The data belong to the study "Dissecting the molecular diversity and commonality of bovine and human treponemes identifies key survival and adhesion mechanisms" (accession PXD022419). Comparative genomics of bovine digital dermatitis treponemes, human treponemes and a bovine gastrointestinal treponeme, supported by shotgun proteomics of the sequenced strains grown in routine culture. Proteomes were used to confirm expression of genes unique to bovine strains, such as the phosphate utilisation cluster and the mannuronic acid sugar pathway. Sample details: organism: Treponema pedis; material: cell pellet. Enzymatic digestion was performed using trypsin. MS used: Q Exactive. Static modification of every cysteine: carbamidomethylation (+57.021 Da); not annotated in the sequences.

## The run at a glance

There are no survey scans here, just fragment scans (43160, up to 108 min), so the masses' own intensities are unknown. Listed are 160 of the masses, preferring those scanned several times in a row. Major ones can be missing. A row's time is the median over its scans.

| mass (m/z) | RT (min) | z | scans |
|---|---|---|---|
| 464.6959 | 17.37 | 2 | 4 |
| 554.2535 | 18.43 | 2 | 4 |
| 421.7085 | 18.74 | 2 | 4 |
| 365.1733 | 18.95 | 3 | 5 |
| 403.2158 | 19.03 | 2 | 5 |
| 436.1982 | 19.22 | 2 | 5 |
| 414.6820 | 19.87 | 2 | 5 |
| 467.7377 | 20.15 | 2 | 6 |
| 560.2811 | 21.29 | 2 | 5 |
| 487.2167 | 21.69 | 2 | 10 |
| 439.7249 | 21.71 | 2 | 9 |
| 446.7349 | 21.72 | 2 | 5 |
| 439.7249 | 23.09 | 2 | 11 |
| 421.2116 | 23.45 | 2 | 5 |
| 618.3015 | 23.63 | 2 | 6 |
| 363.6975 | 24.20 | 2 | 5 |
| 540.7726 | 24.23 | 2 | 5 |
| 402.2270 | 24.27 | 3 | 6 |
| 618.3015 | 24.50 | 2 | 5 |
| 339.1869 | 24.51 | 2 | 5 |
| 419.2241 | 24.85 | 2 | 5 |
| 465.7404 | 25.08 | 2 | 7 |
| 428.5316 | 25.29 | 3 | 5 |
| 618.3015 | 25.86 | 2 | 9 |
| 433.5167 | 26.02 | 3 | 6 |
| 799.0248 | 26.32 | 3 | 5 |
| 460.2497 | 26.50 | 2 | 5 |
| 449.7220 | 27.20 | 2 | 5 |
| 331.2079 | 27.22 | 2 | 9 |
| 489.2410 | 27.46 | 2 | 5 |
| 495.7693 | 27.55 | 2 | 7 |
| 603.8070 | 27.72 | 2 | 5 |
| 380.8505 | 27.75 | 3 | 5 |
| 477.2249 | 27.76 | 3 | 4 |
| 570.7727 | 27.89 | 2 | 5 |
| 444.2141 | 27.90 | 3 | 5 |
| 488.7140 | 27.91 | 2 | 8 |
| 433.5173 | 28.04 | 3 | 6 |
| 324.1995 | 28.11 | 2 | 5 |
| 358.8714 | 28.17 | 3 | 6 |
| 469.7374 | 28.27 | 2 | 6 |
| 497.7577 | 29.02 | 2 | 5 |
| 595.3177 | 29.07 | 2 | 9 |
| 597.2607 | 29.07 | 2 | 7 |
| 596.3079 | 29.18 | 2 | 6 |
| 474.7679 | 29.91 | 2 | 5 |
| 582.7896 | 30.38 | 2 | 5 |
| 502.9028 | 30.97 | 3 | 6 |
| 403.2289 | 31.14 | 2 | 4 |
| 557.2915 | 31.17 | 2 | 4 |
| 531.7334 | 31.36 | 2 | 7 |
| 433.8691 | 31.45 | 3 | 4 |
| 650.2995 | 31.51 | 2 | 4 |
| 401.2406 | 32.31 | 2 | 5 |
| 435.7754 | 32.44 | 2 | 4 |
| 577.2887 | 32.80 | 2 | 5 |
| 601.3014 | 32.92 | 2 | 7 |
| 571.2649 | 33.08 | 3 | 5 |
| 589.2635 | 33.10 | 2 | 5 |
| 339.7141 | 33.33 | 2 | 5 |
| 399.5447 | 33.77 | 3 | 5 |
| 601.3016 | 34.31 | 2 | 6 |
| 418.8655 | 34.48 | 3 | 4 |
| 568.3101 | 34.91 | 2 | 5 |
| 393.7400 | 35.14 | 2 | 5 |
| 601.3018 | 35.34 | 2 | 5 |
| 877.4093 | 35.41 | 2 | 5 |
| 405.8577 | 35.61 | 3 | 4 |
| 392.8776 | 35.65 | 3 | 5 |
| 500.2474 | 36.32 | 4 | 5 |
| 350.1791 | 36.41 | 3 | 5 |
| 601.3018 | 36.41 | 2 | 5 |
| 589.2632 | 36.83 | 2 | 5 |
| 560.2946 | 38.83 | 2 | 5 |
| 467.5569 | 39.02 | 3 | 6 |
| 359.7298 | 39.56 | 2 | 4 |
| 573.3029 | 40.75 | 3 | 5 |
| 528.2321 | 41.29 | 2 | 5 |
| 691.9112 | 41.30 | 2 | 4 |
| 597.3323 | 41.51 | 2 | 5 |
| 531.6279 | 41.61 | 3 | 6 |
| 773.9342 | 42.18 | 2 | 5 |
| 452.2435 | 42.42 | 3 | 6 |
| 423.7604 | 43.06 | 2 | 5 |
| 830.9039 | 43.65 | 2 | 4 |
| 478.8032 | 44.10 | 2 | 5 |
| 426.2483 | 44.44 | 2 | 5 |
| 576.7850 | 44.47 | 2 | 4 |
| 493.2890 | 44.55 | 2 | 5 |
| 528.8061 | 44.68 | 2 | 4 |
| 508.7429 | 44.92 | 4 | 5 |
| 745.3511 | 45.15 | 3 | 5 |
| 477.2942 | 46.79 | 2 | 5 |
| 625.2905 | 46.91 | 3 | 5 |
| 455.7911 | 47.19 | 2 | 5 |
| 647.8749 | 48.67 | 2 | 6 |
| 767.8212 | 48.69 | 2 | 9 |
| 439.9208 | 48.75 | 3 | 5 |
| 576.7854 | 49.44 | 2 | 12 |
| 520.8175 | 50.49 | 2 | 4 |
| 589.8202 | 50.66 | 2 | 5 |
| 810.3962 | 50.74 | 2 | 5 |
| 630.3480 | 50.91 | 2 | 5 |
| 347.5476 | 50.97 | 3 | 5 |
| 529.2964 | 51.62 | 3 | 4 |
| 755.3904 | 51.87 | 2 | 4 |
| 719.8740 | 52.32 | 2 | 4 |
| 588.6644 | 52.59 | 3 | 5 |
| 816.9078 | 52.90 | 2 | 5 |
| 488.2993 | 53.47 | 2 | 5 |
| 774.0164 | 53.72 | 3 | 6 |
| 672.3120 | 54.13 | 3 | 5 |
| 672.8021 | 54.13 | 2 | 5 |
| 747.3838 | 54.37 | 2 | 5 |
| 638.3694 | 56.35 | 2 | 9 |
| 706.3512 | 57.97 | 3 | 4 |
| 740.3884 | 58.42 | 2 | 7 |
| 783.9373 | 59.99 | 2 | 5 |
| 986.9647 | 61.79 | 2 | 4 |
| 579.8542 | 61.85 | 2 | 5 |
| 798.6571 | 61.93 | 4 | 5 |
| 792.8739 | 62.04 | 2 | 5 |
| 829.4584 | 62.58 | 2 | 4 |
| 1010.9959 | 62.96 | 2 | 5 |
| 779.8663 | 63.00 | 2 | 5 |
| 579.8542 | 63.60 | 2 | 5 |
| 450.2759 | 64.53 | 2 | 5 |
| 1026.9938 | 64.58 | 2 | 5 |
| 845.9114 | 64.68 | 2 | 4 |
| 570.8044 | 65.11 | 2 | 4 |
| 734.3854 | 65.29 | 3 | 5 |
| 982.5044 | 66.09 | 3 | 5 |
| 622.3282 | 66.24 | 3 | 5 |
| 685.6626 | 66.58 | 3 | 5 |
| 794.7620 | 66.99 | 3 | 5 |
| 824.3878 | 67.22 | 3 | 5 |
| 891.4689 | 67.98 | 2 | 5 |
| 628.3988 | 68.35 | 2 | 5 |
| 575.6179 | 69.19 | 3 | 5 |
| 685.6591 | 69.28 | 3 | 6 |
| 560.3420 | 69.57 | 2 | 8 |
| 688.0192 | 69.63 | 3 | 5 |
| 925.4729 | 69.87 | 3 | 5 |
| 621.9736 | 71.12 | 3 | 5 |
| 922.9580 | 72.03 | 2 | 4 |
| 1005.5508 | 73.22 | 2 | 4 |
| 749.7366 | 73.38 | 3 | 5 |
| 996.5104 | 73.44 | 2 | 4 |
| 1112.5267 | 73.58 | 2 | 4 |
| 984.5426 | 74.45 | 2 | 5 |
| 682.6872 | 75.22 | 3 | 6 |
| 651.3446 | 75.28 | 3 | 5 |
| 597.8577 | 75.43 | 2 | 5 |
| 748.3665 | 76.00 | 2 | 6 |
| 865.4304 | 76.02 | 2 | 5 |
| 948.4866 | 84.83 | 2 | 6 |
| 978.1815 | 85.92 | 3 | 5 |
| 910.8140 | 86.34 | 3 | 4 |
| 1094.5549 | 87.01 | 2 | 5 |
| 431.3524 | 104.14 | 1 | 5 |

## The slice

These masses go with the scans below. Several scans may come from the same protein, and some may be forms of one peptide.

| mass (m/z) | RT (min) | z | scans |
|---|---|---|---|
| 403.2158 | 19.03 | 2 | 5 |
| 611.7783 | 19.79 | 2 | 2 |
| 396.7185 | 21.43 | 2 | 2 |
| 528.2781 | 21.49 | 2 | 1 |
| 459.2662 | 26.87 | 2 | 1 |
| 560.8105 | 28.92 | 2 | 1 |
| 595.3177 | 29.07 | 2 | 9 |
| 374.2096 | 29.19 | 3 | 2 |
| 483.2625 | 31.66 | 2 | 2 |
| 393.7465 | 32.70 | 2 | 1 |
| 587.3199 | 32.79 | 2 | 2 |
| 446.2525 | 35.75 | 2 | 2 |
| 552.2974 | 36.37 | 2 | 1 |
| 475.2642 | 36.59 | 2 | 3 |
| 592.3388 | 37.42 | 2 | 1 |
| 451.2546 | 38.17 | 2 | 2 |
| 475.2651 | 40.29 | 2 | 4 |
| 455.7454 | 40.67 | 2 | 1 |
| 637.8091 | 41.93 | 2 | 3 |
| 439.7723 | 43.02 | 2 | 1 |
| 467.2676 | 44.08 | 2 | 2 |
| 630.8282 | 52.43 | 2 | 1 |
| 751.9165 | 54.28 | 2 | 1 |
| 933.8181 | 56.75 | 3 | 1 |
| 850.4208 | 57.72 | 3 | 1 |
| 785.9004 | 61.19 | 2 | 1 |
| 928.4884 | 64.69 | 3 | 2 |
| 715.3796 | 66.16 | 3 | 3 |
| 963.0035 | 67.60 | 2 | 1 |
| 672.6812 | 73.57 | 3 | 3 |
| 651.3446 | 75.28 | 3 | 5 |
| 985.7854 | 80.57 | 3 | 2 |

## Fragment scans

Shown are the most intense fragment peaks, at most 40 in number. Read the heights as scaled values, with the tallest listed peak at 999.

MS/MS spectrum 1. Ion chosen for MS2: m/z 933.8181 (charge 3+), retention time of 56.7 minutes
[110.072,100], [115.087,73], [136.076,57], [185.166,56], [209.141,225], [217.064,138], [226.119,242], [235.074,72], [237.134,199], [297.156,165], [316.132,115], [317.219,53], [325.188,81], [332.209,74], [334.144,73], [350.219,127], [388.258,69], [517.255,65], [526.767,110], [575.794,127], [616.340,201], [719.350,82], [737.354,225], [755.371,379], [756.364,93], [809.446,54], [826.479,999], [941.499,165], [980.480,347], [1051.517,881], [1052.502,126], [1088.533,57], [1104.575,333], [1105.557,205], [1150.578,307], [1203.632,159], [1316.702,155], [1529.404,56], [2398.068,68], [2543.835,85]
Candidate: HVISSGSSPQAVM[Oxidation]SVLVYDPLNNAGLK
Conf.: 99%
Source protein: Glycine reductase complex protein GrdC (grdC, S6A7X5, Treponema pedis)
Fragment annotation: 110.07 = imm(H), 136.08 = imm(Y), 209.14 = a2, 217.06 = internal M[Oxidation]S-H2O, 226.12 = internal PQ, 235.07 = internal M[Oxidation]S, 237.13 = b2, 297.16 = internal PQA, 316.13 = internal VM[Oxidation]S-H2O, 317.22 = y3, 325.19 = internal PLN, 332.21 = b3-H2O, 334.14 = internal VM[Oxidation]S, 350.22 = b3, 388.26 = y4, 517.26 = b11-H2O++, 575.79 = b12++, 616.34 = y6, 737.35 = b8-H2O, 755.37 = b8, 809.45 = y8-NH3, 826.48 = y8, 941.50 = y9, 980.48 = b10, 1051.52 = b11, 1104.58 = y10, 1150.58 = b12, 1203.63 = y11, 1316.70 = y12

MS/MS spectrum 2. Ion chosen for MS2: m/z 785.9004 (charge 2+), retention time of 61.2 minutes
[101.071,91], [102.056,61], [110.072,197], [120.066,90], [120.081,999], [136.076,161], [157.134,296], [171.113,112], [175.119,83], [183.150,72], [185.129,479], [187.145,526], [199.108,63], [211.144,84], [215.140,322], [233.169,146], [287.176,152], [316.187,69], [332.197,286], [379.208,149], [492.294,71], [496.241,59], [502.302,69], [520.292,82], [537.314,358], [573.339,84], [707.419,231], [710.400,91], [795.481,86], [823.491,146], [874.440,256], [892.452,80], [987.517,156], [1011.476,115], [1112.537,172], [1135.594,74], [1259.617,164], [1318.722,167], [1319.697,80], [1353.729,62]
Candidate: TPLFTGWSTEYLR
Conf.: 90%
Source protein: diguanylate cyclase (TPE_0510, S6A2V8, Treponema pedis)
Fragment annotation: 102.06 = imm(E), 120.08 = imm(F), 136.08 = imm(Y), 171.11 = a2, 175.12 = y1, 199.11 = b2, 1112.54 = y9, 1259.62 = y10

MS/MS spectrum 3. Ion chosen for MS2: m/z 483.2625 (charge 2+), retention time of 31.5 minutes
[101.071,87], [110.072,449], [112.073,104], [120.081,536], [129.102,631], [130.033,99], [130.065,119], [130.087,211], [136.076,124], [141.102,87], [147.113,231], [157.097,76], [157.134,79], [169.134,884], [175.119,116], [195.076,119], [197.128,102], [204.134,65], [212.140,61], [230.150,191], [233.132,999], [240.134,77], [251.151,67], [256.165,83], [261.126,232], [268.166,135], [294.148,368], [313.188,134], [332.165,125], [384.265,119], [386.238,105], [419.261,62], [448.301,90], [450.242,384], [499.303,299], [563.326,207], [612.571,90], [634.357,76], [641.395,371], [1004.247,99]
Candidate: M[Oxidation]IAALGVM[Oxidation]K
Conf.: 99%
Source protein: Glycine reductase complex protein GrdC (grdC, S6A7X5, Treponema pedis)
Fragment annotation: 129.10 = y1-H2O, 130.09 = y1-NH3, 147.11 = y1, 197.13 = b2-CH4SO, 230.15 = y2-CH4SO, 233.13 = a2, 256.17 = internal IAA, 261.13 = b2, 268.17 = b3-CH4SO, 294.15 = y2, 313.19 = internal AALG, 332.17 = b3, 386.24 = y4-CH4SO, 450.24 = y4, 563.33 = y5, 634.36 = y6, 641.40 = y7-CH4SO

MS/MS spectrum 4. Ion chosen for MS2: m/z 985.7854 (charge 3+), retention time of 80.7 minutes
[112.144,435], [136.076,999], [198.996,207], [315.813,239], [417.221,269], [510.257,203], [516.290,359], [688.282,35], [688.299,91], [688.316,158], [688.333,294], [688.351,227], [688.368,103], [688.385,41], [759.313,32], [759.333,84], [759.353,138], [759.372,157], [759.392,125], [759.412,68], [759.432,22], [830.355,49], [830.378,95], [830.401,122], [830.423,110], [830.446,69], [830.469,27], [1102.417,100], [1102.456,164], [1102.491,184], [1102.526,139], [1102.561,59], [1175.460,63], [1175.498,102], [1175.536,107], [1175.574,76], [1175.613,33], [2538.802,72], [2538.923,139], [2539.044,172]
Candidate: LEGINMSEVEYIIECSEEAAGDVNQR
Conf.: 90%
Source protein: Glycine reductase complex protein GrdC (grdC, S6A7X5, Treponema pedis)
Fragment annotation: 136.08 = imm(Y), 417.22 = y3, 510.26 = b5-NH3, 516.29 = y4, 688.33 = y6, 759.37 = y7, 830.40 = y8, 1102.53 = b10, 1175.54 = y11

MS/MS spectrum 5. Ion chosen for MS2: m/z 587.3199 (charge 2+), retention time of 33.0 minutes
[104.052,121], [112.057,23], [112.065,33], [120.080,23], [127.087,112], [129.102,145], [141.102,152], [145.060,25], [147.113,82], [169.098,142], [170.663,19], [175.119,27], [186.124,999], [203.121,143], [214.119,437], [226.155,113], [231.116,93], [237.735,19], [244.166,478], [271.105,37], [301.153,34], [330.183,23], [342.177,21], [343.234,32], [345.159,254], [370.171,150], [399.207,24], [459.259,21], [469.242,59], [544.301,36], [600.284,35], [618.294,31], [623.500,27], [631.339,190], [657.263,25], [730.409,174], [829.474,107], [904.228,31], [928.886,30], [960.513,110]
Candidate: NVMVVSGGSVPK
Conf.: 99%
Source protein: Glycine reductase complex protein GrdC (grdC, S6A7X5, Treponema pedis)
Fragment annotation: 104.05 = imm(M), 129.10 = y1-H2O, 145.06 = internal SG, 147.11 = y1, 186.12 = a2, 203.12 = internal VM-CO, 214.12 = b2, 226.16 = y2-H2O, 231.12 = internal VM, 244.17 = y2, 301.15 = internal VSGG, 330.18 = internal VMV, 343.23 = y3, 345.16 = b3, 544.30 = y6, 631.34 = y7, 730.41 = y8, 829.47 = y9, 960.51 = y10

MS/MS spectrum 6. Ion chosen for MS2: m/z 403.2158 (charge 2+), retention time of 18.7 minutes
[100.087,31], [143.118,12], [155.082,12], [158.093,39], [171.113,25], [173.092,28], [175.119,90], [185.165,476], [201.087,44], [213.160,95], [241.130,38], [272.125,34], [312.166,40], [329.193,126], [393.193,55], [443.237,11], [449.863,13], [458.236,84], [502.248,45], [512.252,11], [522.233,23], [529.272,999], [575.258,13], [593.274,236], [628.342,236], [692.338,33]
Candidate: IVAEAM[Oxidation]R
Conf.: 99%
Source protein: Glycine reductase complex protein GrdC (grdC, S6A7X5, Treponema pedis)
Fragment annotation: 158.09 = y1-NH3, 175.12 = y1, 185.17 = a2, 213.16 = b2, 272.13 = internal AEA, 329.19 = y3-CH4SO, 393.19 = y3, 458.24 = y4-CH4SO, 522.23 = y4, 529.27 = y5-CH4SO, 575.26 = y5-H2O, 593.27 = y5, 628.34 = y6-CH4SO, 692.34 = y6

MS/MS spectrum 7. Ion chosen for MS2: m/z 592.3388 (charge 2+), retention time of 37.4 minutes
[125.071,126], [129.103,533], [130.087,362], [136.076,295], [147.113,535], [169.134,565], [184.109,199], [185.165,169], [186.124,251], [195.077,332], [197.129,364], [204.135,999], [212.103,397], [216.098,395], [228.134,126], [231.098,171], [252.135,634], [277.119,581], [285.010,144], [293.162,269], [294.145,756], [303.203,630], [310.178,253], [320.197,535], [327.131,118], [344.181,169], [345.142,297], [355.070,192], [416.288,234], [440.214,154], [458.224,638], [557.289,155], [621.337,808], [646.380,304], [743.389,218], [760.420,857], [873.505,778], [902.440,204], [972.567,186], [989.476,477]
Candidate: NPVINTEIVGK
Conf.: 99%
Source protein: Glycine reductase complex protein GrdC (grdC, S6A7X5, Treponema pedis)
Fragment annotation: 129.10 = y1-H2O, 130.09 = y1-NH3, 147.11 = y1, 169.13 = internal PV-CO, 184.11 = a2, 186.12 = y2-H2O, 195.08 = b2-NH3, 197.13 = internal PV, 204.14 = y2, 212.10 = b2, 216.10 = internal NT, 228.13 = internal IN, 231.10 = internal TE, 293.16 = b3-H2O, 294.15 = b3-NH3, 303.20 = y3, 327.13 = internal NTE-H2O, 344.18 = internal TEI, 345.14 = internal NTE, 416.29 = y4, 458.22 = internal INTE, 621.34 = b6-H2O, 646.38 = y6, 743.39 = y7-NH3, 760.42 = y7, 873.51 = y8, 972.57 = y9

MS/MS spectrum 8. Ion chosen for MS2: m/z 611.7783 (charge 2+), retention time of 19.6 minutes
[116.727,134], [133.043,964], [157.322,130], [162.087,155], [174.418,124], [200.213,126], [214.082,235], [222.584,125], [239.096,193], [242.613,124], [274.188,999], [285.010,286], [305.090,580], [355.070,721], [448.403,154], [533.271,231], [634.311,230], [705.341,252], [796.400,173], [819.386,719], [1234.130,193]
Candidate: SGCVNATGSDVR
Conf.: 99%
Source protein: Glycine reductase complex protein GrdC (grdC, S6A7X5, Treponema pedis)
Fragment annotation: 133.04 = imm(C(cam)), 274.19 = y2, 305.09 = b3, 533.27 = y5, 634.31 = y6, 705.34 = y7, 819.39 = y8

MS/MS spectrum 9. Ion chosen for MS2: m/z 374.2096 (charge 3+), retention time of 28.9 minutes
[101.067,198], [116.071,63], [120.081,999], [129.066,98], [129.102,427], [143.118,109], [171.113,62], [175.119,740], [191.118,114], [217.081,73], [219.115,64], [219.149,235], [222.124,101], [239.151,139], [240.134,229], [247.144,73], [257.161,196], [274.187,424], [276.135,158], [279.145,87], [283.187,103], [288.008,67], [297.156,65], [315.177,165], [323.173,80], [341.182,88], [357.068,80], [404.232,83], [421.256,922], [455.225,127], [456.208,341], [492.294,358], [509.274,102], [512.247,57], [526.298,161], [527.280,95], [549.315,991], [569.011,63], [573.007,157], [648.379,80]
Candidate: QKTDVGAFVR
Conf.: 99%
Source protein: Cytoplasmic filament protein A (HMPREF9195_01618, A0AA87TEN0, Treponema medium)
Fragment annotation: 120.08 = imm(F), 129.07 = internal GA, 175.12 = y1, 191.12 = internal AF-CO, 217.08 = internal TD, 219.12 = internal AF, 219.15 = internal FV-CO, 239.15 = b2-H2O, 240.13 = b2-NH3, 247.14 = internal FV, 257.16 = b2, 274.19 = y2, 276.14 = internal GAF, 341.18 = b3-NH3, 404.23 = y3-NH3, 421.26 = y3, 455.23 = b4-H2O, 456.21 = b4-NH3, 492.29 = y4, 549.32 = y5, 648.38 = y6

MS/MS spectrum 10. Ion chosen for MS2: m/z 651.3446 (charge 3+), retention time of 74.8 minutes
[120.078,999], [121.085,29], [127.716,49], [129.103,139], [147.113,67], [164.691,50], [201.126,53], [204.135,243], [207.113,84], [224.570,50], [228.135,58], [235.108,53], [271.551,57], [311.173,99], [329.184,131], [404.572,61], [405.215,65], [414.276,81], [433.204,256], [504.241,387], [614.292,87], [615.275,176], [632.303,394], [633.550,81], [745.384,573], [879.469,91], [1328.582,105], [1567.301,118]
Candidate: LTNLFDGLSFVIQANDGK
Conf.: 90%
Source protein: Glycine reductase complex protein GrdC (grdC, S6A7X5, Treponema pedis)
Fragment annotation: 129.10 = y1-H2O, 147.11 = y1, 204.14 = y2, 207.11 = internal SF-CO, 228.14 = internal NL, 235.11 = internal SF, 311.17 = b3-H2O, 329.18 = b3, 405.22 = internal GLSF, 433.20 = y4, 504.24 = y5, 614.29 = y6-H2O, 615.28 = y6-NH3, 632.30 = y6, 745.38 = y7

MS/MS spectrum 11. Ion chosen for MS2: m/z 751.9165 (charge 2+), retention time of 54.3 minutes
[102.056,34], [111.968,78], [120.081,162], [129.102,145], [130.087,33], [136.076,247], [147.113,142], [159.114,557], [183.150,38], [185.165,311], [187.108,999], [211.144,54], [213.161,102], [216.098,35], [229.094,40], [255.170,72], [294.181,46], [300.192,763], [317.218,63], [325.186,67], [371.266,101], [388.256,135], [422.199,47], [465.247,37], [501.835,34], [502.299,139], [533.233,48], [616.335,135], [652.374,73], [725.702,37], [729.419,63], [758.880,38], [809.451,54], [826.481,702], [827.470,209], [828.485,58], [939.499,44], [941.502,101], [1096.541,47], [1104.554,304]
Against scan 1, the neutral mass is about 1296.61 Da lighter. Recurring here: that scan's y3, y4, y6, y8, y9 and y10.
Candidate: SVLVYDPLNNAGLK
Conf.: 99%
Source protein: Glycine reductase complex protein GrdC (grdC, S6A7X5, Treponema pedis)
Fragment annotation: 129.10 = y1-H2O, 130.09 = y1-NH3, 136.08 = imm(Y), 147.11 = y1, 159.11 = a2, 183.15 = internal PL-CO, 185.17 = internal VL-CO, 187.11 = b2, 211.14 = internal PL, 213.16 = internal VL, 229.09 = internal NN, 300.19 = b3, 317.22 = y3, 325.19 = internal PLN, 388.26 = y4, 502.30 = y5, 616.34 = y6, 729.42 = y7, 809.45 = y8-NH3, 826.48 = y8, 941.50 = y9, 1104.55 = y10

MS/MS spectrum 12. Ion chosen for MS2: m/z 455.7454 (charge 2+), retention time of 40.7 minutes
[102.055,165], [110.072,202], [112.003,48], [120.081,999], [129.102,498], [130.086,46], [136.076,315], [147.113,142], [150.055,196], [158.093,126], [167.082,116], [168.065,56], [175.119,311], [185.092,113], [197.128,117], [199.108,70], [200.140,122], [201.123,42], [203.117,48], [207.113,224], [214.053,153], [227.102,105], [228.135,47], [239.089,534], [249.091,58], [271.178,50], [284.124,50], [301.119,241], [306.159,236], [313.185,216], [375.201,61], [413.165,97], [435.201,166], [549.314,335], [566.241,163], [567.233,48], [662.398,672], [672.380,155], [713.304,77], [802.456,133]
Candidate: TM[Oxidation]LFNIR
Conf.: 98%
Source protein: Glycerol kinase (glpK, S6A903, Treponema pedis)
Fragment annotation: 120.08 = imm(F), 158.09 = y1-NH3, 175.12 = y1, 185.09 = b2-CH4SO, 249.09 = b2, 271.18 = y2-NH3, 375.20 = internal LFN, 549.31 = y4, 662.40 = y5

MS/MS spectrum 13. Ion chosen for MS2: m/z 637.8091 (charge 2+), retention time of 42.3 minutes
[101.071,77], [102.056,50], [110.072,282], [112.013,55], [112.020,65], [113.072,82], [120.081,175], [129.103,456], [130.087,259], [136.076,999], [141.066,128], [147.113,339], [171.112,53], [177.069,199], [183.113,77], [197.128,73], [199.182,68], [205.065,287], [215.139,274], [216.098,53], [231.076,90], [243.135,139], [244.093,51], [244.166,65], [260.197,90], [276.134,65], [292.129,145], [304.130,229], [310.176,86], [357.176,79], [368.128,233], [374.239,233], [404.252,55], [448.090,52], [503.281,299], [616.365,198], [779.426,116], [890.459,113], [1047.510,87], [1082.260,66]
Candidate: M[Oxidation]GYQYIENLK
Conf.: 99%
Source protein: Cytoplasmic filament protein A (HMPREF9195_01618, A0AA87TEN0, Treponema medium)
Fragment annotation: 101.07 = imm(Q), 102.06 = imm(E), 129.10 = y1-H2O, 130.09 = y1-NH3, 136.08 = imm(Y), 141.07 = b2-CH4SO, 147.11 = y1, 177.07 = a2, 205.07 = b2, 215.14 = internal IE-CO, 216.10 = internal EN-CO, 243.14 = internal IE, 244.09 = internal EN, 260.20 = y2, 292.13 = internal YQ, 304.13 = b3-CH4SO, 357.18 = internal IEN, 368.13 = b3, 374.24 = y3, 503.28 = y4, 616.37 = y5, 779.43 = y6, 890.46 = y7-NH3

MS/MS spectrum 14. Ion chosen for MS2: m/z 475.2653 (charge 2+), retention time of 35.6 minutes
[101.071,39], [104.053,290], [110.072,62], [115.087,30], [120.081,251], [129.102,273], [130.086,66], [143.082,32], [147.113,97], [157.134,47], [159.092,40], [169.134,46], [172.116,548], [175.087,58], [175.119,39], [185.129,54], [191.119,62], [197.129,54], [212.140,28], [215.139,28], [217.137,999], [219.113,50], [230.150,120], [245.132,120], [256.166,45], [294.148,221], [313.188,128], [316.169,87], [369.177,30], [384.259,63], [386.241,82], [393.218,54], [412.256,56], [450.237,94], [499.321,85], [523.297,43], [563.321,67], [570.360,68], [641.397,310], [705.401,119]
Against scan 3, this peptide measures about 15.99 Da lighter. Recurring here: that scan's y1, y2, y4 and y5. Moved by the same mass: that scan's b2 to 245.13, b3 to 316.17.
Candidate: MIAALGVM[Oxidation]K
Conf.: 99%
Source protein: Glycine reductase complex protein GrdC (grdC, S6A7X5, Treponema pedis)
Fragment annotation: 104.05 = imm(M), 115.09 = internal AA-CO, 129.10 = y1-H2O, 130.09 = y1-NH3, 143.08 = internal AA, 147.11 = y1, 157.13 = internal IA-CO, 185.13 = internal IA, 217.14 = a2, 230.15 = y2-CH4SO, 245.13 = b2, 256.17 = internal IAA, 294.15 = y2, 313.19 = internal AALG, 316.17 = b3, 386.24 = y4-CH4SO, 393.22 = y3, 450.24 = y4, 499.32 = y5-CH4SO, 563.32 = y5, 570.36 = y6-CH4SO, 641.40 = y7-CH4SO, 705.40 = y7

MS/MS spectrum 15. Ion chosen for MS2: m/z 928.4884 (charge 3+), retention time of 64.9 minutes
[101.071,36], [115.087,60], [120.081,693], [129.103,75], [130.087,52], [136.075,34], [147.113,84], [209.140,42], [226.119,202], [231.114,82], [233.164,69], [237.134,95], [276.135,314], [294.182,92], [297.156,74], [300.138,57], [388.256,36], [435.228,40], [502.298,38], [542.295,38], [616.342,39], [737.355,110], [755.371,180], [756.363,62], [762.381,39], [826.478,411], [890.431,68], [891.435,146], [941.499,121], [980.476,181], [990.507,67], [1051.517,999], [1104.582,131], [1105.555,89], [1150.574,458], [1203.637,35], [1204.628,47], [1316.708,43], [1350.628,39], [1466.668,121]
Relative to scan 1, the neutral mass is about 15.99 Da lighter. Shared peaks include scan 1's b12, y4, y6, y8, y9, y10, y11 and y12.
Candidate: HVISSGSSPQAVMSVLVYDPLNNAGLK
Conf.: 99%
Source protein: Glycine reductase complex protein GrdC (grdC, S6A7X5, Treponema pedis)
Fragment annotation: 101.07 = imm(Q), 129.10 = y1-H2O, 130.09 = y1-NH3, 136.08 = imm(Y), 147.11 = y1, 209.14 = a2, 226.12 = internal PQ, 237.13 = b2, 297.16 = internal PQA, 388.26 = y4, 502.30 = y5, 616.34 = y6, 737.36 = b8-H2O, 755.37 = b8, 826.48 = y8, 941.50 = y9, 980.48 = b10, 1051.52 = b11, 1104.58 = y10, 1150.57 = b12, 1203.64 = y11, 1316.71 = y12, 1350.63 = b14-H2O

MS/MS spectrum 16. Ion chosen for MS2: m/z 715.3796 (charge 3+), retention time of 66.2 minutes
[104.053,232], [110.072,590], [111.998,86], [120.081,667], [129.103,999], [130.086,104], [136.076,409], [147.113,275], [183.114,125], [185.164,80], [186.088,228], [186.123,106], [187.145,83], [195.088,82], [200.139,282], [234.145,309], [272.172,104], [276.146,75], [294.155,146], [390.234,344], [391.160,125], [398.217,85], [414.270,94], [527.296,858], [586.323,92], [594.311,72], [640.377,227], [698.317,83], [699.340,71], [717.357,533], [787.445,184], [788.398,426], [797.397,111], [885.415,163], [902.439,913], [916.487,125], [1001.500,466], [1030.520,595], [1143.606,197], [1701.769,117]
Candidate: KATLDGMANVLNEFLHGVSK
Conf.: 99%
Source protein: Cytoplasmic filament protein A (HMPREF9195_01618, A0AA87TEN0, Treponema medium)
Fragment annotation: 104.05 = imm(M), 110.07 = imm(H), 120.08 = imm(F), 129.10 = y1-H2O, 130.09 = y1-NH3, 147.11 = y1, 183.11 = b2-NH3, 186.09 = internal AN, 195.09 = internal HG, 200.14 = b2, 234.15 = y2, 294.16 = internal HGV, 390.23 = y4, 391.16 = internal NEF, 398.22 = internal FLH, 414.27 = b4, 527.30 = y5, 586.32 = b6, 640.38 = y6, 717.36 = b7, 787.45 = y7, 788.40 = b8, 885.42 = b9-NH3, 902.44 = b9, 916.49 = y8, 1001.50 = b10, 1030.52 = y9, 1143.61 = y10

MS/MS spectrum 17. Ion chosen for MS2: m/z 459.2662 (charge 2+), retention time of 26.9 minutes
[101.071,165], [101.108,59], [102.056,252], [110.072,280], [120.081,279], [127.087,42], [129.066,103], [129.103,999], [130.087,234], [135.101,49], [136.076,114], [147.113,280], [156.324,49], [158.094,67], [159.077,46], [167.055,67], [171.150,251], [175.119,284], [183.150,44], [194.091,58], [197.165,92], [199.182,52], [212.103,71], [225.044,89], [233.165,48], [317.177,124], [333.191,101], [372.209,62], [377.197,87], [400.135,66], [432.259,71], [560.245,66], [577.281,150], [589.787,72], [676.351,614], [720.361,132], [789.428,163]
Candidate: KIVAEAMR
Conf.: 95%
Source protein: Glycine reductase complex protein GrdC (grdC, S6A7X5, Treponema pedis)
Fragment annotation: 101.11 = a1, 102.06 = imm(E), 158.09 = y1-NH3, 175.12 = y1, 372.21 = b7++, 377.20 = y3, 560.25 = y5-NH3, 577.28 = y5, 676.35 = y6, 789.43 = y7

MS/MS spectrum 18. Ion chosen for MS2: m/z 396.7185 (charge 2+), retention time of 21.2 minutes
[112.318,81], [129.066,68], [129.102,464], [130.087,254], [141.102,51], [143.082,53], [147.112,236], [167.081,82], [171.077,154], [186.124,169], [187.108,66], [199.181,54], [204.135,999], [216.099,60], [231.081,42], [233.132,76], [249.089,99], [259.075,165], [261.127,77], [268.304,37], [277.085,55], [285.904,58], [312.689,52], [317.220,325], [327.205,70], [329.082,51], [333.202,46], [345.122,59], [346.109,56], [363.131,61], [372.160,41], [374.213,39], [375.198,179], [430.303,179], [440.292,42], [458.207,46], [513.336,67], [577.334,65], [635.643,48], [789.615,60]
Candidate: NTM[Oxidation]IIGK
Conf.: 95%
Source protein: Glycine reductase complex protein GrdC (grdC, S6A7X5, Treponema pedis)
Fragment annotation: 129.10 = y1-H2O, 130.09 = y1-NH3, 147.11 = y1, 186.12 = y2-H2O, 187.11 = y2-NH3, 204.14 = y2, 216.10 = b2, 231.08 = internal TM[Oxidation]-H2O, 233.13 = internal M[Oxidation]I-CO, 249.09 = internal TM[Oxidation], 261.13 = internal M[Oxidation]I, 317.22 = y3, 345.12 = b3-H2O, 346.11 = b3-NH3, 363.13 = b3, 374.21 = internal M[Oxidation]II, 430.30 = y4, 458.21 = b4-H2O, 513.34 = y5-CH4SO, 577.33 = y5

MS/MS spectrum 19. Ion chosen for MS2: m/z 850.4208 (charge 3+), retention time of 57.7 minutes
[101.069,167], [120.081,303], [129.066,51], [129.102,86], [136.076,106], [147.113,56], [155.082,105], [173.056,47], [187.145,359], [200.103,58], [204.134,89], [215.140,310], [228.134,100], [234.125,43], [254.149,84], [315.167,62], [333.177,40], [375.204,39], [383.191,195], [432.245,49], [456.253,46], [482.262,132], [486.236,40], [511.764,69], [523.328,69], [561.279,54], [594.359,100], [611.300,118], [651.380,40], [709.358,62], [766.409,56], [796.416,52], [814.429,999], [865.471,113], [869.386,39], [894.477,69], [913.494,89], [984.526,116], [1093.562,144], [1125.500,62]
Candidate: IPIAGAAGDQQAALFGQACFEAGSAK
Conf.: 90%
Source protein: Glycerol kinase (glpK, S6A903, Treponema pedis)
Fragment annotation: 101.07 = imm(Q), 120.08 = imm(F), 129.10 = y1-H2O, 147.11 = y1, 200.10 = internal AGA, 523.33 = b6, 594.36 = b7, 651.38 = b8, 709.36 = y7, 766.41 = b9, 869.39 = y8, 894.48 = b10, 1093.56 = b12, 1125.50 = y11
Probably co-isolated: TLLNFQAVPGVEVEGK [z=2] - 204.13 = y2, 215.14 = b2, 333.18 = y3, 432.25 = y4, 814.43 = y8, 913.49 = y9

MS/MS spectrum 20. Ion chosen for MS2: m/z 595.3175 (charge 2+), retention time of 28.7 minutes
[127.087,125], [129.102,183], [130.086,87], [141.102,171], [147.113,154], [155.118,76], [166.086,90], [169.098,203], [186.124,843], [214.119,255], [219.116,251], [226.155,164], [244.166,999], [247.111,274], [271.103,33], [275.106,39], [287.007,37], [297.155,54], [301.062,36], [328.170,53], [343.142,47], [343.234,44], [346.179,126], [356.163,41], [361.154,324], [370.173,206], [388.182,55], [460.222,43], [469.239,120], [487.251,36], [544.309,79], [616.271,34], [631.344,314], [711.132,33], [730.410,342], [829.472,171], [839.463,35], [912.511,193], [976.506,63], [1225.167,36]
Relative to scan 5, the neutral mass is about 16.00 Da heavier. Shared peaks include scan 5's b2, y1, y2, y3, y6, y7, y8 and y9. Shifted by that mass: that scan's b3 to 361.15, y10 to 976.51.
Candidate: NVM[Oxidation]VVSGGSVPK
Conf.: 99%
Source protein: Glycine reductase complex protein GrdC (grdC, S6A7X5, Treponema pedis)
Fragment annotation: 129.10 = y1-H2O, 130.09 = y1-NH3, 147.11 = y1, 186.12 = a2, 214.12 = b2, 219.12 = internal VM[Oxidation]-CO, 226.16 = y2-H2O, 244.17 = y2, 247.11 = internal VM[Oxidation], 297.16 = b3-CH4SO, 343.14 = b3-H2O, 343.23 = y3, 346.18 = internal VM[Oxidation]V, 361.15 = b3, 460.22 = b4, 544.31 = y6, 631.34 = y7, 730.41 = y8, 829.47 = y9, 912.51 = y10-CH4SO, 976.51 = y10

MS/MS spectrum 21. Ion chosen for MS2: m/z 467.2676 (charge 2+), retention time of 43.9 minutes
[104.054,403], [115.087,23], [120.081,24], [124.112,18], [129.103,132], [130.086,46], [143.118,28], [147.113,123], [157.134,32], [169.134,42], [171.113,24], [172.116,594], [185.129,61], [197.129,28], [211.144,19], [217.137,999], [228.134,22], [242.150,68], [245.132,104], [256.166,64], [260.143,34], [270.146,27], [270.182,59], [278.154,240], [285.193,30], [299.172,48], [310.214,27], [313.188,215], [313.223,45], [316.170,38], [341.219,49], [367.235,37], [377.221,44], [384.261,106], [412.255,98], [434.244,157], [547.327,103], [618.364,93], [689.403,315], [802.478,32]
Relative to scan 14, this peptide measures about 16.00 Da lighter. Recurring here: scan 14's b2, b3 and y1. Moved by the same mass: scan 14's y2 to 278.15, y3 to 377.22, y4 to 434.24, y5 to 547.33, y7 to 689.40.
Candidate: MIAALGVMK
Conf.: 99%
Source protein: Glycine reductase complex protein GrdC (grdC, S6A7X5, Treponema pedis)
Fragment annotation: 104.05 = imm(M), 129.10 = y1-H2O, 130.09 = y1-NH3, 143.12 = internal LG-CO, 147.11 = y1, 157.13 = internal IA-CO, 171.11 = internal LG, 185.13 = internal IA, 217.14 = a2, 242.15 = internal ALG, 245.13 = b2, 256.17 = internal IAA, 260.14 = y2-H2O, 270.18 = internal LGV, 278.15 = y2, 313.19 = internal AALG, 316.17 = b3, 341.22 = internal ALGV, 377.22 = y3, 434.24 = y4, 547.33 = y5, 618.36 = y6, 689.40 = y7

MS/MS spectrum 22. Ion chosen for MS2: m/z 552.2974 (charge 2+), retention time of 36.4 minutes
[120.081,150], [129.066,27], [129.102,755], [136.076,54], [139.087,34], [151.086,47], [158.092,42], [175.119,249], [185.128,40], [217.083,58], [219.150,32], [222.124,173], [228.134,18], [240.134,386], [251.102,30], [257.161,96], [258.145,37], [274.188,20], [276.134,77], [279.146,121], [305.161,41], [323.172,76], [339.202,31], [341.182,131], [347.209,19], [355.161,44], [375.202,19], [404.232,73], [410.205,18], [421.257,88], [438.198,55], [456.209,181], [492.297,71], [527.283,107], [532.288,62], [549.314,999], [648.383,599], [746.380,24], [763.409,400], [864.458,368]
Compared with scan 9, the neutral mass is about 17.03 Da lighter. Shared peaks include that scan's y1, y2, y3, y4, y5 and y6. Shifted by that mass: that scan's b2 to 240.13.
Candidate: [Gln->pyro-Glu]-QKTDVGAFVR
Conf.: 99%
Source protein: Cytoplasmic filament protein A (HMPREF9195_01618, A0AA87TEN0, Treponema medium)
Fragment annotation: 120.08 = imm(F), 129.07 = internal GA, 158.09 = y1-NH3, 175.12 = y1, 217.08 = internal TD, 222.12 = b2-H2O, 228.13 = internal VGA, 240.13 = b2, 257.16 = y2-NH3, 274.19 = y2, 276.13 = internal GAF, 323.17 = b3-H2O, 341.18 = b3, 375.20 = internal VGAF, 404.23 = y3-NH3, 421.26 = y3, 438.20 = b4-H2O, 456.21 = b4, 492.30 = y4, 532.29 = y5-NH3, 549.31 = y5, 648.38 = y6, 746.38 = y7-NH3, 763.41 = y7, 864.46 = y8

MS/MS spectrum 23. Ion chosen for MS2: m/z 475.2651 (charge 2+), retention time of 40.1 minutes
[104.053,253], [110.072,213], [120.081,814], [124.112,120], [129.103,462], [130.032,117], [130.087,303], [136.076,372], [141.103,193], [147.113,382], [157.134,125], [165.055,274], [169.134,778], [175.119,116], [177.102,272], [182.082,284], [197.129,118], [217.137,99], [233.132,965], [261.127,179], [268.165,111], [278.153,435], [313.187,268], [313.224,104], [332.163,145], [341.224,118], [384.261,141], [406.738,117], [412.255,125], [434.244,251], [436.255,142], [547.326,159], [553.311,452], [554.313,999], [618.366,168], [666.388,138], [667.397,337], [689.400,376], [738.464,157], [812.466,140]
Against scan 3, this peptide measures about 15.99 Da lighter. The peaks in common include scan 3's b2, b3 and y1. Moved by the same mass: scan 3's y2 to 278.15, y4 to 434.24, y5 to 547.33, y6 to 618.37.
Candidate: M[Oxidation]IAALGVMK
Conf.: 99%
Source protein: Glycine reductase complex protein GrdC (grdC, S6A7X5, Treponema pedis)
Fragment annotation: 104.05 = imm(M), 129.10 = y1-H2O, 130.09 = y1-NH3, 147.11 = y1, 197.13 = b2-CH4SO, 233.13 = a2, 261.13 = b2, 268.17 = b3-CH4SO, 278.15 = y2, 313.19 = internal AALG, 332.16 = b3, 434.24 = y4, 547.33 = y5, 618.37 = y6, 689.40 = y7

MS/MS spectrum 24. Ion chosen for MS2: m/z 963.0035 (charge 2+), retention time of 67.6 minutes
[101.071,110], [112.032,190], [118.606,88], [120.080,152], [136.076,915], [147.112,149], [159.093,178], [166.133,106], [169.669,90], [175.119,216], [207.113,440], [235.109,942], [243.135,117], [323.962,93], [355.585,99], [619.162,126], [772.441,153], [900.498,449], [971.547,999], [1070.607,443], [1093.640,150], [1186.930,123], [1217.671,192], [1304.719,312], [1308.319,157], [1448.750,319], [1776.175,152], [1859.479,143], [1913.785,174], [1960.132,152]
Candidate: YALEGSSFVAGAAVQWLR
Conf.: 99%
Source protein: Glycerol kinase (glpK, S6A903, Treponema pedis)
Fragment annotation: 101.07 = imm(Q), 120.08 = imm(F), 136.08 = imm(Y), 159.09 = imm(W), 175.12 = y1, 207.11 = a2, 235.11 = b2, 243.14 = internal LE, 772.44 = y6, 900.50 = y8, 971.55 = y9, 1070.61 = y10, 1217.67 = y11, 1304.72 = y12, 1448.75 = y14

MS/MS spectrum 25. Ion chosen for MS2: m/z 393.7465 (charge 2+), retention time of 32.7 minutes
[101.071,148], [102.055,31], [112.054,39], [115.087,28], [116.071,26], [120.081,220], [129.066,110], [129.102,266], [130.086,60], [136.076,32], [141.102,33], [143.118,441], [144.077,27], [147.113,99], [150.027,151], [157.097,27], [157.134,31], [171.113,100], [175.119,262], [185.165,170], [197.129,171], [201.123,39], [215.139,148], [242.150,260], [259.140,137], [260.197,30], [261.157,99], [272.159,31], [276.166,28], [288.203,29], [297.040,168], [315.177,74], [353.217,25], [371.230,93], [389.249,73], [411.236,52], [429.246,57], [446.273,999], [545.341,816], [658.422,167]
Candidate: GALVGLTR
Conf.: 99%
Source protein: Glycerol kinase (glpK, S6A903, Treponema pedis)
Fragment annotation: 101.07 = a2, 129.07 = b2, 129.10 = internal VG-CO, 143.12 = internal GL-CO, 157.10 = internal VG, 171.11 = internal GL, 175.12 = y1, 197.13 = internal LT-H2O, 215.14 = internal LT, 242.15 = b3, 259.14 = y2-NH3, 272.16 = internal GLT, 276.17 = y2, 371.23 = internal VGLT, 389.25 = y3, 429.25 = y4-NH3, 446.27 = y4, 545.34 = y5, 658.42 = y6

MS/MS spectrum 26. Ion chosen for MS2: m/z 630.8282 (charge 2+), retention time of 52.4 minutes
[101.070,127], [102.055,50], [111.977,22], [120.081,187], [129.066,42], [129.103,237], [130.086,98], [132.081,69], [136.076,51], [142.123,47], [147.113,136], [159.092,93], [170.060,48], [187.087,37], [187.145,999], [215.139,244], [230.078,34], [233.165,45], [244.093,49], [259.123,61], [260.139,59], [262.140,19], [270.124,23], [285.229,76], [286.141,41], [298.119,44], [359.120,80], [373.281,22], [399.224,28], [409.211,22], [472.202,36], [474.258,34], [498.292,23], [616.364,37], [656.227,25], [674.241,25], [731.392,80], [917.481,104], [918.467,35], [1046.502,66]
Candidate: TLEWDNELLK
Conf.: 99%
Source protein: Glycerol kinase (glpK, S6A903, Treponema pedis)
Fragment annotation: 102.06 = imm(E), 129.10 = y1-H2O, 130.09 = y1-NH3, 147.11 = y1, 159.09 = imm(W), 187.15 = a2, 215.14 = b2, 230.08 = internal DN, 244.09 = internal NE, 359.12 = internal DNE, 373.28 = y3, 472.20 = internal DNEL, 616.36 = y5, 731.39 = y6, 917.48 = y7, 1046.50 = y8

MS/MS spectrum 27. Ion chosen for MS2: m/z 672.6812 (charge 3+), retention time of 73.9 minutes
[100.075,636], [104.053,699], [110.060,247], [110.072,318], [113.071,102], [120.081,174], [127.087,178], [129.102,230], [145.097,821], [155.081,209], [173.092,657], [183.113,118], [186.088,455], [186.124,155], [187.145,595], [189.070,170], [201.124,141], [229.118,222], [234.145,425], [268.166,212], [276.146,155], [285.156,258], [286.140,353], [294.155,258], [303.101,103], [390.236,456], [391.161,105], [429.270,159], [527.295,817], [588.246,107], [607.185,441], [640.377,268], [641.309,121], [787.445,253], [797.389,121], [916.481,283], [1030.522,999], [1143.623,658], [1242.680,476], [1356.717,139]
Against scan 16, the neutral mass is about 128.10 Da lighter. The peaks in common include that scan's y2, y4, y5, y6, y7, y8, y9 and y10.
Candidate: ATLDGMANVLNEFLHGVSK
Conf.: 99%
Source protein: Cytoplasmic filament protein A (HMPREF9195_01618, A0AA87TEN0, Treponema medium)
Fragment annotation: 104.05 = imm(M), 110.07 = imm(H), 120.08 = imm(F), 129.10 = y1-H2O, 145.10 = a2, 155.08 = b2-H2O, 173.09 = b2, 186.09 = internal AN, 189.07 = internal GM, 201.12 = internal LD-CO, 229.12 = internal LD, 234.15 = y2, 268.17 = b3-H2O, 285.16 = internal ANV, 286.14 = internal LDG, 294.16 = internal HGV, 390.24 = y4, 391.16 = internal NEF, 527.30 = y5, 640.38 = y6, 787.45 = y7, 916.48 = y8, 1030.52 = y9, 1143.62 = y10, 1242.68 = y11, 1356.72 = y12

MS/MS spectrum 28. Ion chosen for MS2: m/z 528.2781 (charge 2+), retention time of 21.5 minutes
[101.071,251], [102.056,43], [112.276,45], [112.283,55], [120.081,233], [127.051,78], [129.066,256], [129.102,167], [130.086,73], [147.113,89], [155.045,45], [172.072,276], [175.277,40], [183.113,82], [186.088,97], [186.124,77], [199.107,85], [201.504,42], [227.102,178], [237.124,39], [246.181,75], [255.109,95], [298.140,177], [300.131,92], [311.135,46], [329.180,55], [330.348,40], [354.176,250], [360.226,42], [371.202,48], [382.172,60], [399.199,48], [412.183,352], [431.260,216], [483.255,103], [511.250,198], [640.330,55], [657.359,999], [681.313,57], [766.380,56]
Candidate: GAGNVPEANVK
Conf.: 99%
Source protein: Glycine reductase complex protein GrdC (grdC, S6A7X5, Treponema pedis)
Fragment annotation: 101.07 = a2, 102.06 = imm(E), 129.07 = b2, 129.10 = y1-H2O, 130.09 = y1-NH3, 147.11 = y1, 172.07 = internal GN, 186.09 = b3, 199.11 = internal PE-CO, 227.10 = internal PE, 246.18 = y2, 298.14 = internal PEA, 300.13 = b4, 329.18 = y6++, 360.23 = y3, 371.20 = a5, 382.17 = b5-NH3, 399.20 = b5, 412.18 = internal PEAN, 431.26 = y4, 511.25 = internal PEANV, 640.33 = y6-NH3, 657.36 = y6

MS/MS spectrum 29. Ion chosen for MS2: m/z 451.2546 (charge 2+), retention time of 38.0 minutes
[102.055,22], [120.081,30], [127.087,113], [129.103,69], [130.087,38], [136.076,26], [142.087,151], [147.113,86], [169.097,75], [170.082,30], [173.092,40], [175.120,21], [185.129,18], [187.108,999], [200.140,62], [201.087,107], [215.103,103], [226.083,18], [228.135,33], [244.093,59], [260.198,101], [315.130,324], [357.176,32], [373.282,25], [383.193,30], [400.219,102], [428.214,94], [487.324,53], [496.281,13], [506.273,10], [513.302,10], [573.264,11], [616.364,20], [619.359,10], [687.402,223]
Candidate: DVAENILK
Conf.: 99%
Source protein: Glycine reductase complex protein GrdC (grdC, S6A7X5, Treponema pedis)
Fragment annotation: 102.06 = imm(E), 129.10 = y1-H2O, 130.09 = y1-NH3, 147.11 = y1, 173.09 = internal AE-CO, 187.11 = a2, 200.14 = internal NI-CO, 201.09 = internal AE, 215.10 = b2, 226.08 = internal EN-H2O, 228.14 = internal NI, 244.09 = internal EN, 260.20 = y2, 315.13 = internal AEN, 357.18 = internal ENI, 373.28 = y3, 428.21 = internal AENI, 487.32 = y4, 616.36 = y5, 687.40 = y6

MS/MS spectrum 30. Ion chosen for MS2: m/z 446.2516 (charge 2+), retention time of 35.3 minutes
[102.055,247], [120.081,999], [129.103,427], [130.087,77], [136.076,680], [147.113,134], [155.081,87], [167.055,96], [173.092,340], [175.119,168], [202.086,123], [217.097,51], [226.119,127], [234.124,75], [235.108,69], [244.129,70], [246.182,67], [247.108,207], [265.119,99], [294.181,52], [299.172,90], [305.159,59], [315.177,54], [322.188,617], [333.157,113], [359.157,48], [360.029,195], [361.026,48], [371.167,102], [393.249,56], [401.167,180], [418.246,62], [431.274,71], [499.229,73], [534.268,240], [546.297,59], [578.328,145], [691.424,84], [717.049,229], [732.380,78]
Candidate: AEIANFVK
Conf.: 99%
Source protein: Glycine reductase complex protein GrdC (grdC, S6A7X5, Treponema pedis)
Fragment annotation: 102.06 = imm(E), 120.08 = imm(F), 129.10 = y1-H2O, 130.09 = y1-NH3, 147.11 = y1, 173.09 = a2, 246.18 = y2, 299.17 = internal IAN, 333.16 = internal ANF, 393.25 = y3, 578.33 = y5, 691.42 = y6

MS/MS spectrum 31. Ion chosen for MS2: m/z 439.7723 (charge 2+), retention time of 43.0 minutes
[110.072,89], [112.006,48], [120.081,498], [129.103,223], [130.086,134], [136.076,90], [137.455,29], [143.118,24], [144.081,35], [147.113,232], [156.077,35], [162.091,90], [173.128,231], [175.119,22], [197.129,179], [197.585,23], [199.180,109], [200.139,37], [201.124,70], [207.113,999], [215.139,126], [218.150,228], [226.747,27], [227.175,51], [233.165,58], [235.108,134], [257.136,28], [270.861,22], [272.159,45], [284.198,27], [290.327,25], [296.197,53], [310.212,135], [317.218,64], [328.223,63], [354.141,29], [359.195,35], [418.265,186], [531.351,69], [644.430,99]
Candidate: SFLITVAK
Conf.: 99%
Source protein: diguanylate cyclase (TPE_0510, S6A2V8, Treponema pedis)
Fragment annotation: 120.08 = imm(F), 129.10 = y1-H2O, 130.09 = y1-NH3, 147.11 = y1, 197.13 = internal IT-H2O, 199.18 = internal LI-CO, 200.14 = y2-H2O, 201.12 = y2-NH3, 207.11 = a2, 215.14 = internal IT, 218.15 = y2, 227.18 = internal LI, 235.11 = b2, 272.16 = internal TVA, 310.21 = internal LIT-H2O, 317.22 = y3, 328.22 = internal LIT, 418.27 = y4, 531.35 = y5, 644.43 = y6

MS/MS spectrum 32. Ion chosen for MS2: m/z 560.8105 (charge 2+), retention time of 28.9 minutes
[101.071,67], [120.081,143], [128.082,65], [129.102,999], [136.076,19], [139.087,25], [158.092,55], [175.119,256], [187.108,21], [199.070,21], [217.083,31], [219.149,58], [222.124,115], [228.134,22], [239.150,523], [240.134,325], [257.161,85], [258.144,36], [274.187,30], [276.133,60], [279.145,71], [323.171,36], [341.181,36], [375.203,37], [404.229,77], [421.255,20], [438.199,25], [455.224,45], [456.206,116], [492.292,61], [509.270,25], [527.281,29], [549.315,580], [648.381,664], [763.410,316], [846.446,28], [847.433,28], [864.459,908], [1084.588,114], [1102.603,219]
Same neutral mass as scan 9, in a different charge state and at about the same time. Recurring here: scan 9's b2, y1, y2, y3, y4, y5 and y6.
Candidate: QKTDVGAFVR
Conf.: 99%
Source protein: Cytoplasmic filament protein A (HMPREF9195_01618, A0AA87TEN0, Treponema medium)
Fragment annotation: 101.07 = a1, 120.08 = imm(F), 158.09 = y1-NH3, 175.12 = y1, 199.07 = internal TD-H2O, 217.08 = internal TD, 228.13 = internal VGA, 239.15 = b2-H2O, 240.13 = b2-NH3, 257.16 = b2, 274.19 = y2, 276.13 = internal GAF, 341.18 = b3-NH3, 375.20 = internal VGAF, 404.23 = y3-NH3, 421.26 = y3, 455.22 = b4-H2O, 456.21 = b4-NH3, 492.29 = y4, 549.32 = y5, 648.38 = y6, 763.41 = y7, 846.45 = y8-H2O, 847.43 = b8, 864.46 = y8

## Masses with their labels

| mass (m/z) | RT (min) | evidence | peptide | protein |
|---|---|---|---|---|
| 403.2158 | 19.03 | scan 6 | IVAEAM[Oxidation]R | grdC |
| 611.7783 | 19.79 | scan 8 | SGCVNATGSDVR | grdC |
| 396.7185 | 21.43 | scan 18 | NTM[Oxidation]IIGK | grdC |
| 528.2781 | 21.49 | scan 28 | GAGNVPEANVK | grdC |
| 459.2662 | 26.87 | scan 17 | KIVAEAMR | grdC |
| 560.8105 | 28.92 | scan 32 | QKTDVGAFVR | Cytoplasmic filament protein A (A0AA87TEN0) |
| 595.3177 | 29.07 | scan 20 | NVM[Oxidation]VVSGGSVPK | grdC |
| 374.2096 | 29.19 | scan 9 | QKTDVGAFVR | Cytoplasmic filament protein A (A0AA87TEN0) |
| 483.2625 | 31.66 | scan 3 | M[Oxidation]IAALGVM[Oxidation]K | grdC |
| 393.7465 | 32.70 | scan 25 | GALVGLTR | glpK |
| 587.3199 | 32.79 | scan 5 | NVMVVSGGSVPK | grdC |
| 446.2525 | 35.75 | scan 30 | AEIANFVK | grdC |
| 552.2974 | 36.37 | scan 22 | [Gln->pyro-Glu]-QKTDVGAFVR | Cytoplasmic filament protein A (A0AA87TEN0) |
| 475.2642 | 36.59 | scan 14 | MIAALGVM[Oxidation]K | grdC |
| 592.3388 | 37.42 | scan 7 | NPVINTEIVGK | grdC |
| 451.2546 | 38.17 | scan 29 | DVAENILK | grdC |
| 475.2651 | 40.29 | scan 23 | M[Oxidation]IAALGVMK | grdC |
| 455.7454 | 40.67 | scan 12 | TM[Oxidation]LFNIR | glpK |
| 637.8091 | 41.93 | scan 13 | M[Oxidation]GYQYIENLK | Cytoplasmic filament protein A (A0AA87TEN0) |
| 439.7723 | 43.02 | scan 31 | SFLITVAK | diguanylate cyclase (S6A2V8) |
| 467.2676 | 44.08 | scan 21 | MIAALGVMK | grdC |
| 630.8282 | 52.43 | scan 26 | TLEWDNELLK | glpK |
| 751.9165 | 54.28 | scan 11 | SVLVYDPLNNAGLK | grdC |
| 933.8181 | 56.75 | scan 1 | HVISSGSSPQAVM[Oxidation]SVLVYDPLNNAGLK | grdC |
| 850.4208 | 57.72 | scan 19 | IPIAGAAGDQQAALFGQACFEAGSAK | glpK |
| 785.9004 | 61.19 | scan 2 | TPLFTGWSTEYLR | diguanylate cyclase (S6A2V8) |
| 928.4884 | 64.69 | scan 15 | HVISSGSSPQAVMSVLVYDPLNNAGLK | grdC |
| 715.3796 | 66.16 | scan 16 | KATLDGMANVLNEFLHGVSK | Cytoplasmic filament protein A (A0AA87TEN0) |
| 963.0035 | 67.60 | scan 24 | YALEGSSFVAGAAVQWLR | glpK |
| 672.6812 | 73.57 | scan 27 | ATLDGMANVLNEFLHGVSK | Cytoplasmic filament protein A (A0AA87TEN0) |
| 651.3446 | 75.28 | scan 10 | LTNLFDGLSFVIQANDGK | grdC |
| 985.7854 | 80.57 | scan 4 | LEGINMSEVEYIIECSEEAAGDVNQR | grdC |

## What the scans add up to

- Scans 1, 3, 4, 5, 6, 7, 8, 10, 11, 14, 15, 17, 18, 20, 21, 23, 28, 29 and 30: 14 peptides of Glycine reductase complex protein GrdC (grdC, S6A7X5, Treponema pedis). These scans cover residues 206-231, 244-255, 279-290, 324-361, 382-401, 407-414, 449-455, 463-480 and 494-509 of its 512 residues.
- Scans 2 and 31: 2 peptides of diguanylate cyclase (TPE_0510, S6A2V8, Treponema pedis). These scans cover residues 24-36 and 141-148 of its 332 residues.
- Scans 9, 13, 16, 22, 27 and 32: 4 peptides of Cytoplasmic filament protein A (HMPREF9195_01618, A0AA87TEN0, Treponema medium). These scans cover residues 172-181, 354-363 and 563-582 of its 680 residues.
- Scans 12, 19, 24, 25 and 26: 5 peptides of Glycerol kinase (glpK, S6A903, Treponema pedis). These scans cover residues 209-225, 257-282, 320-337 and 382-389 of its 519 residues.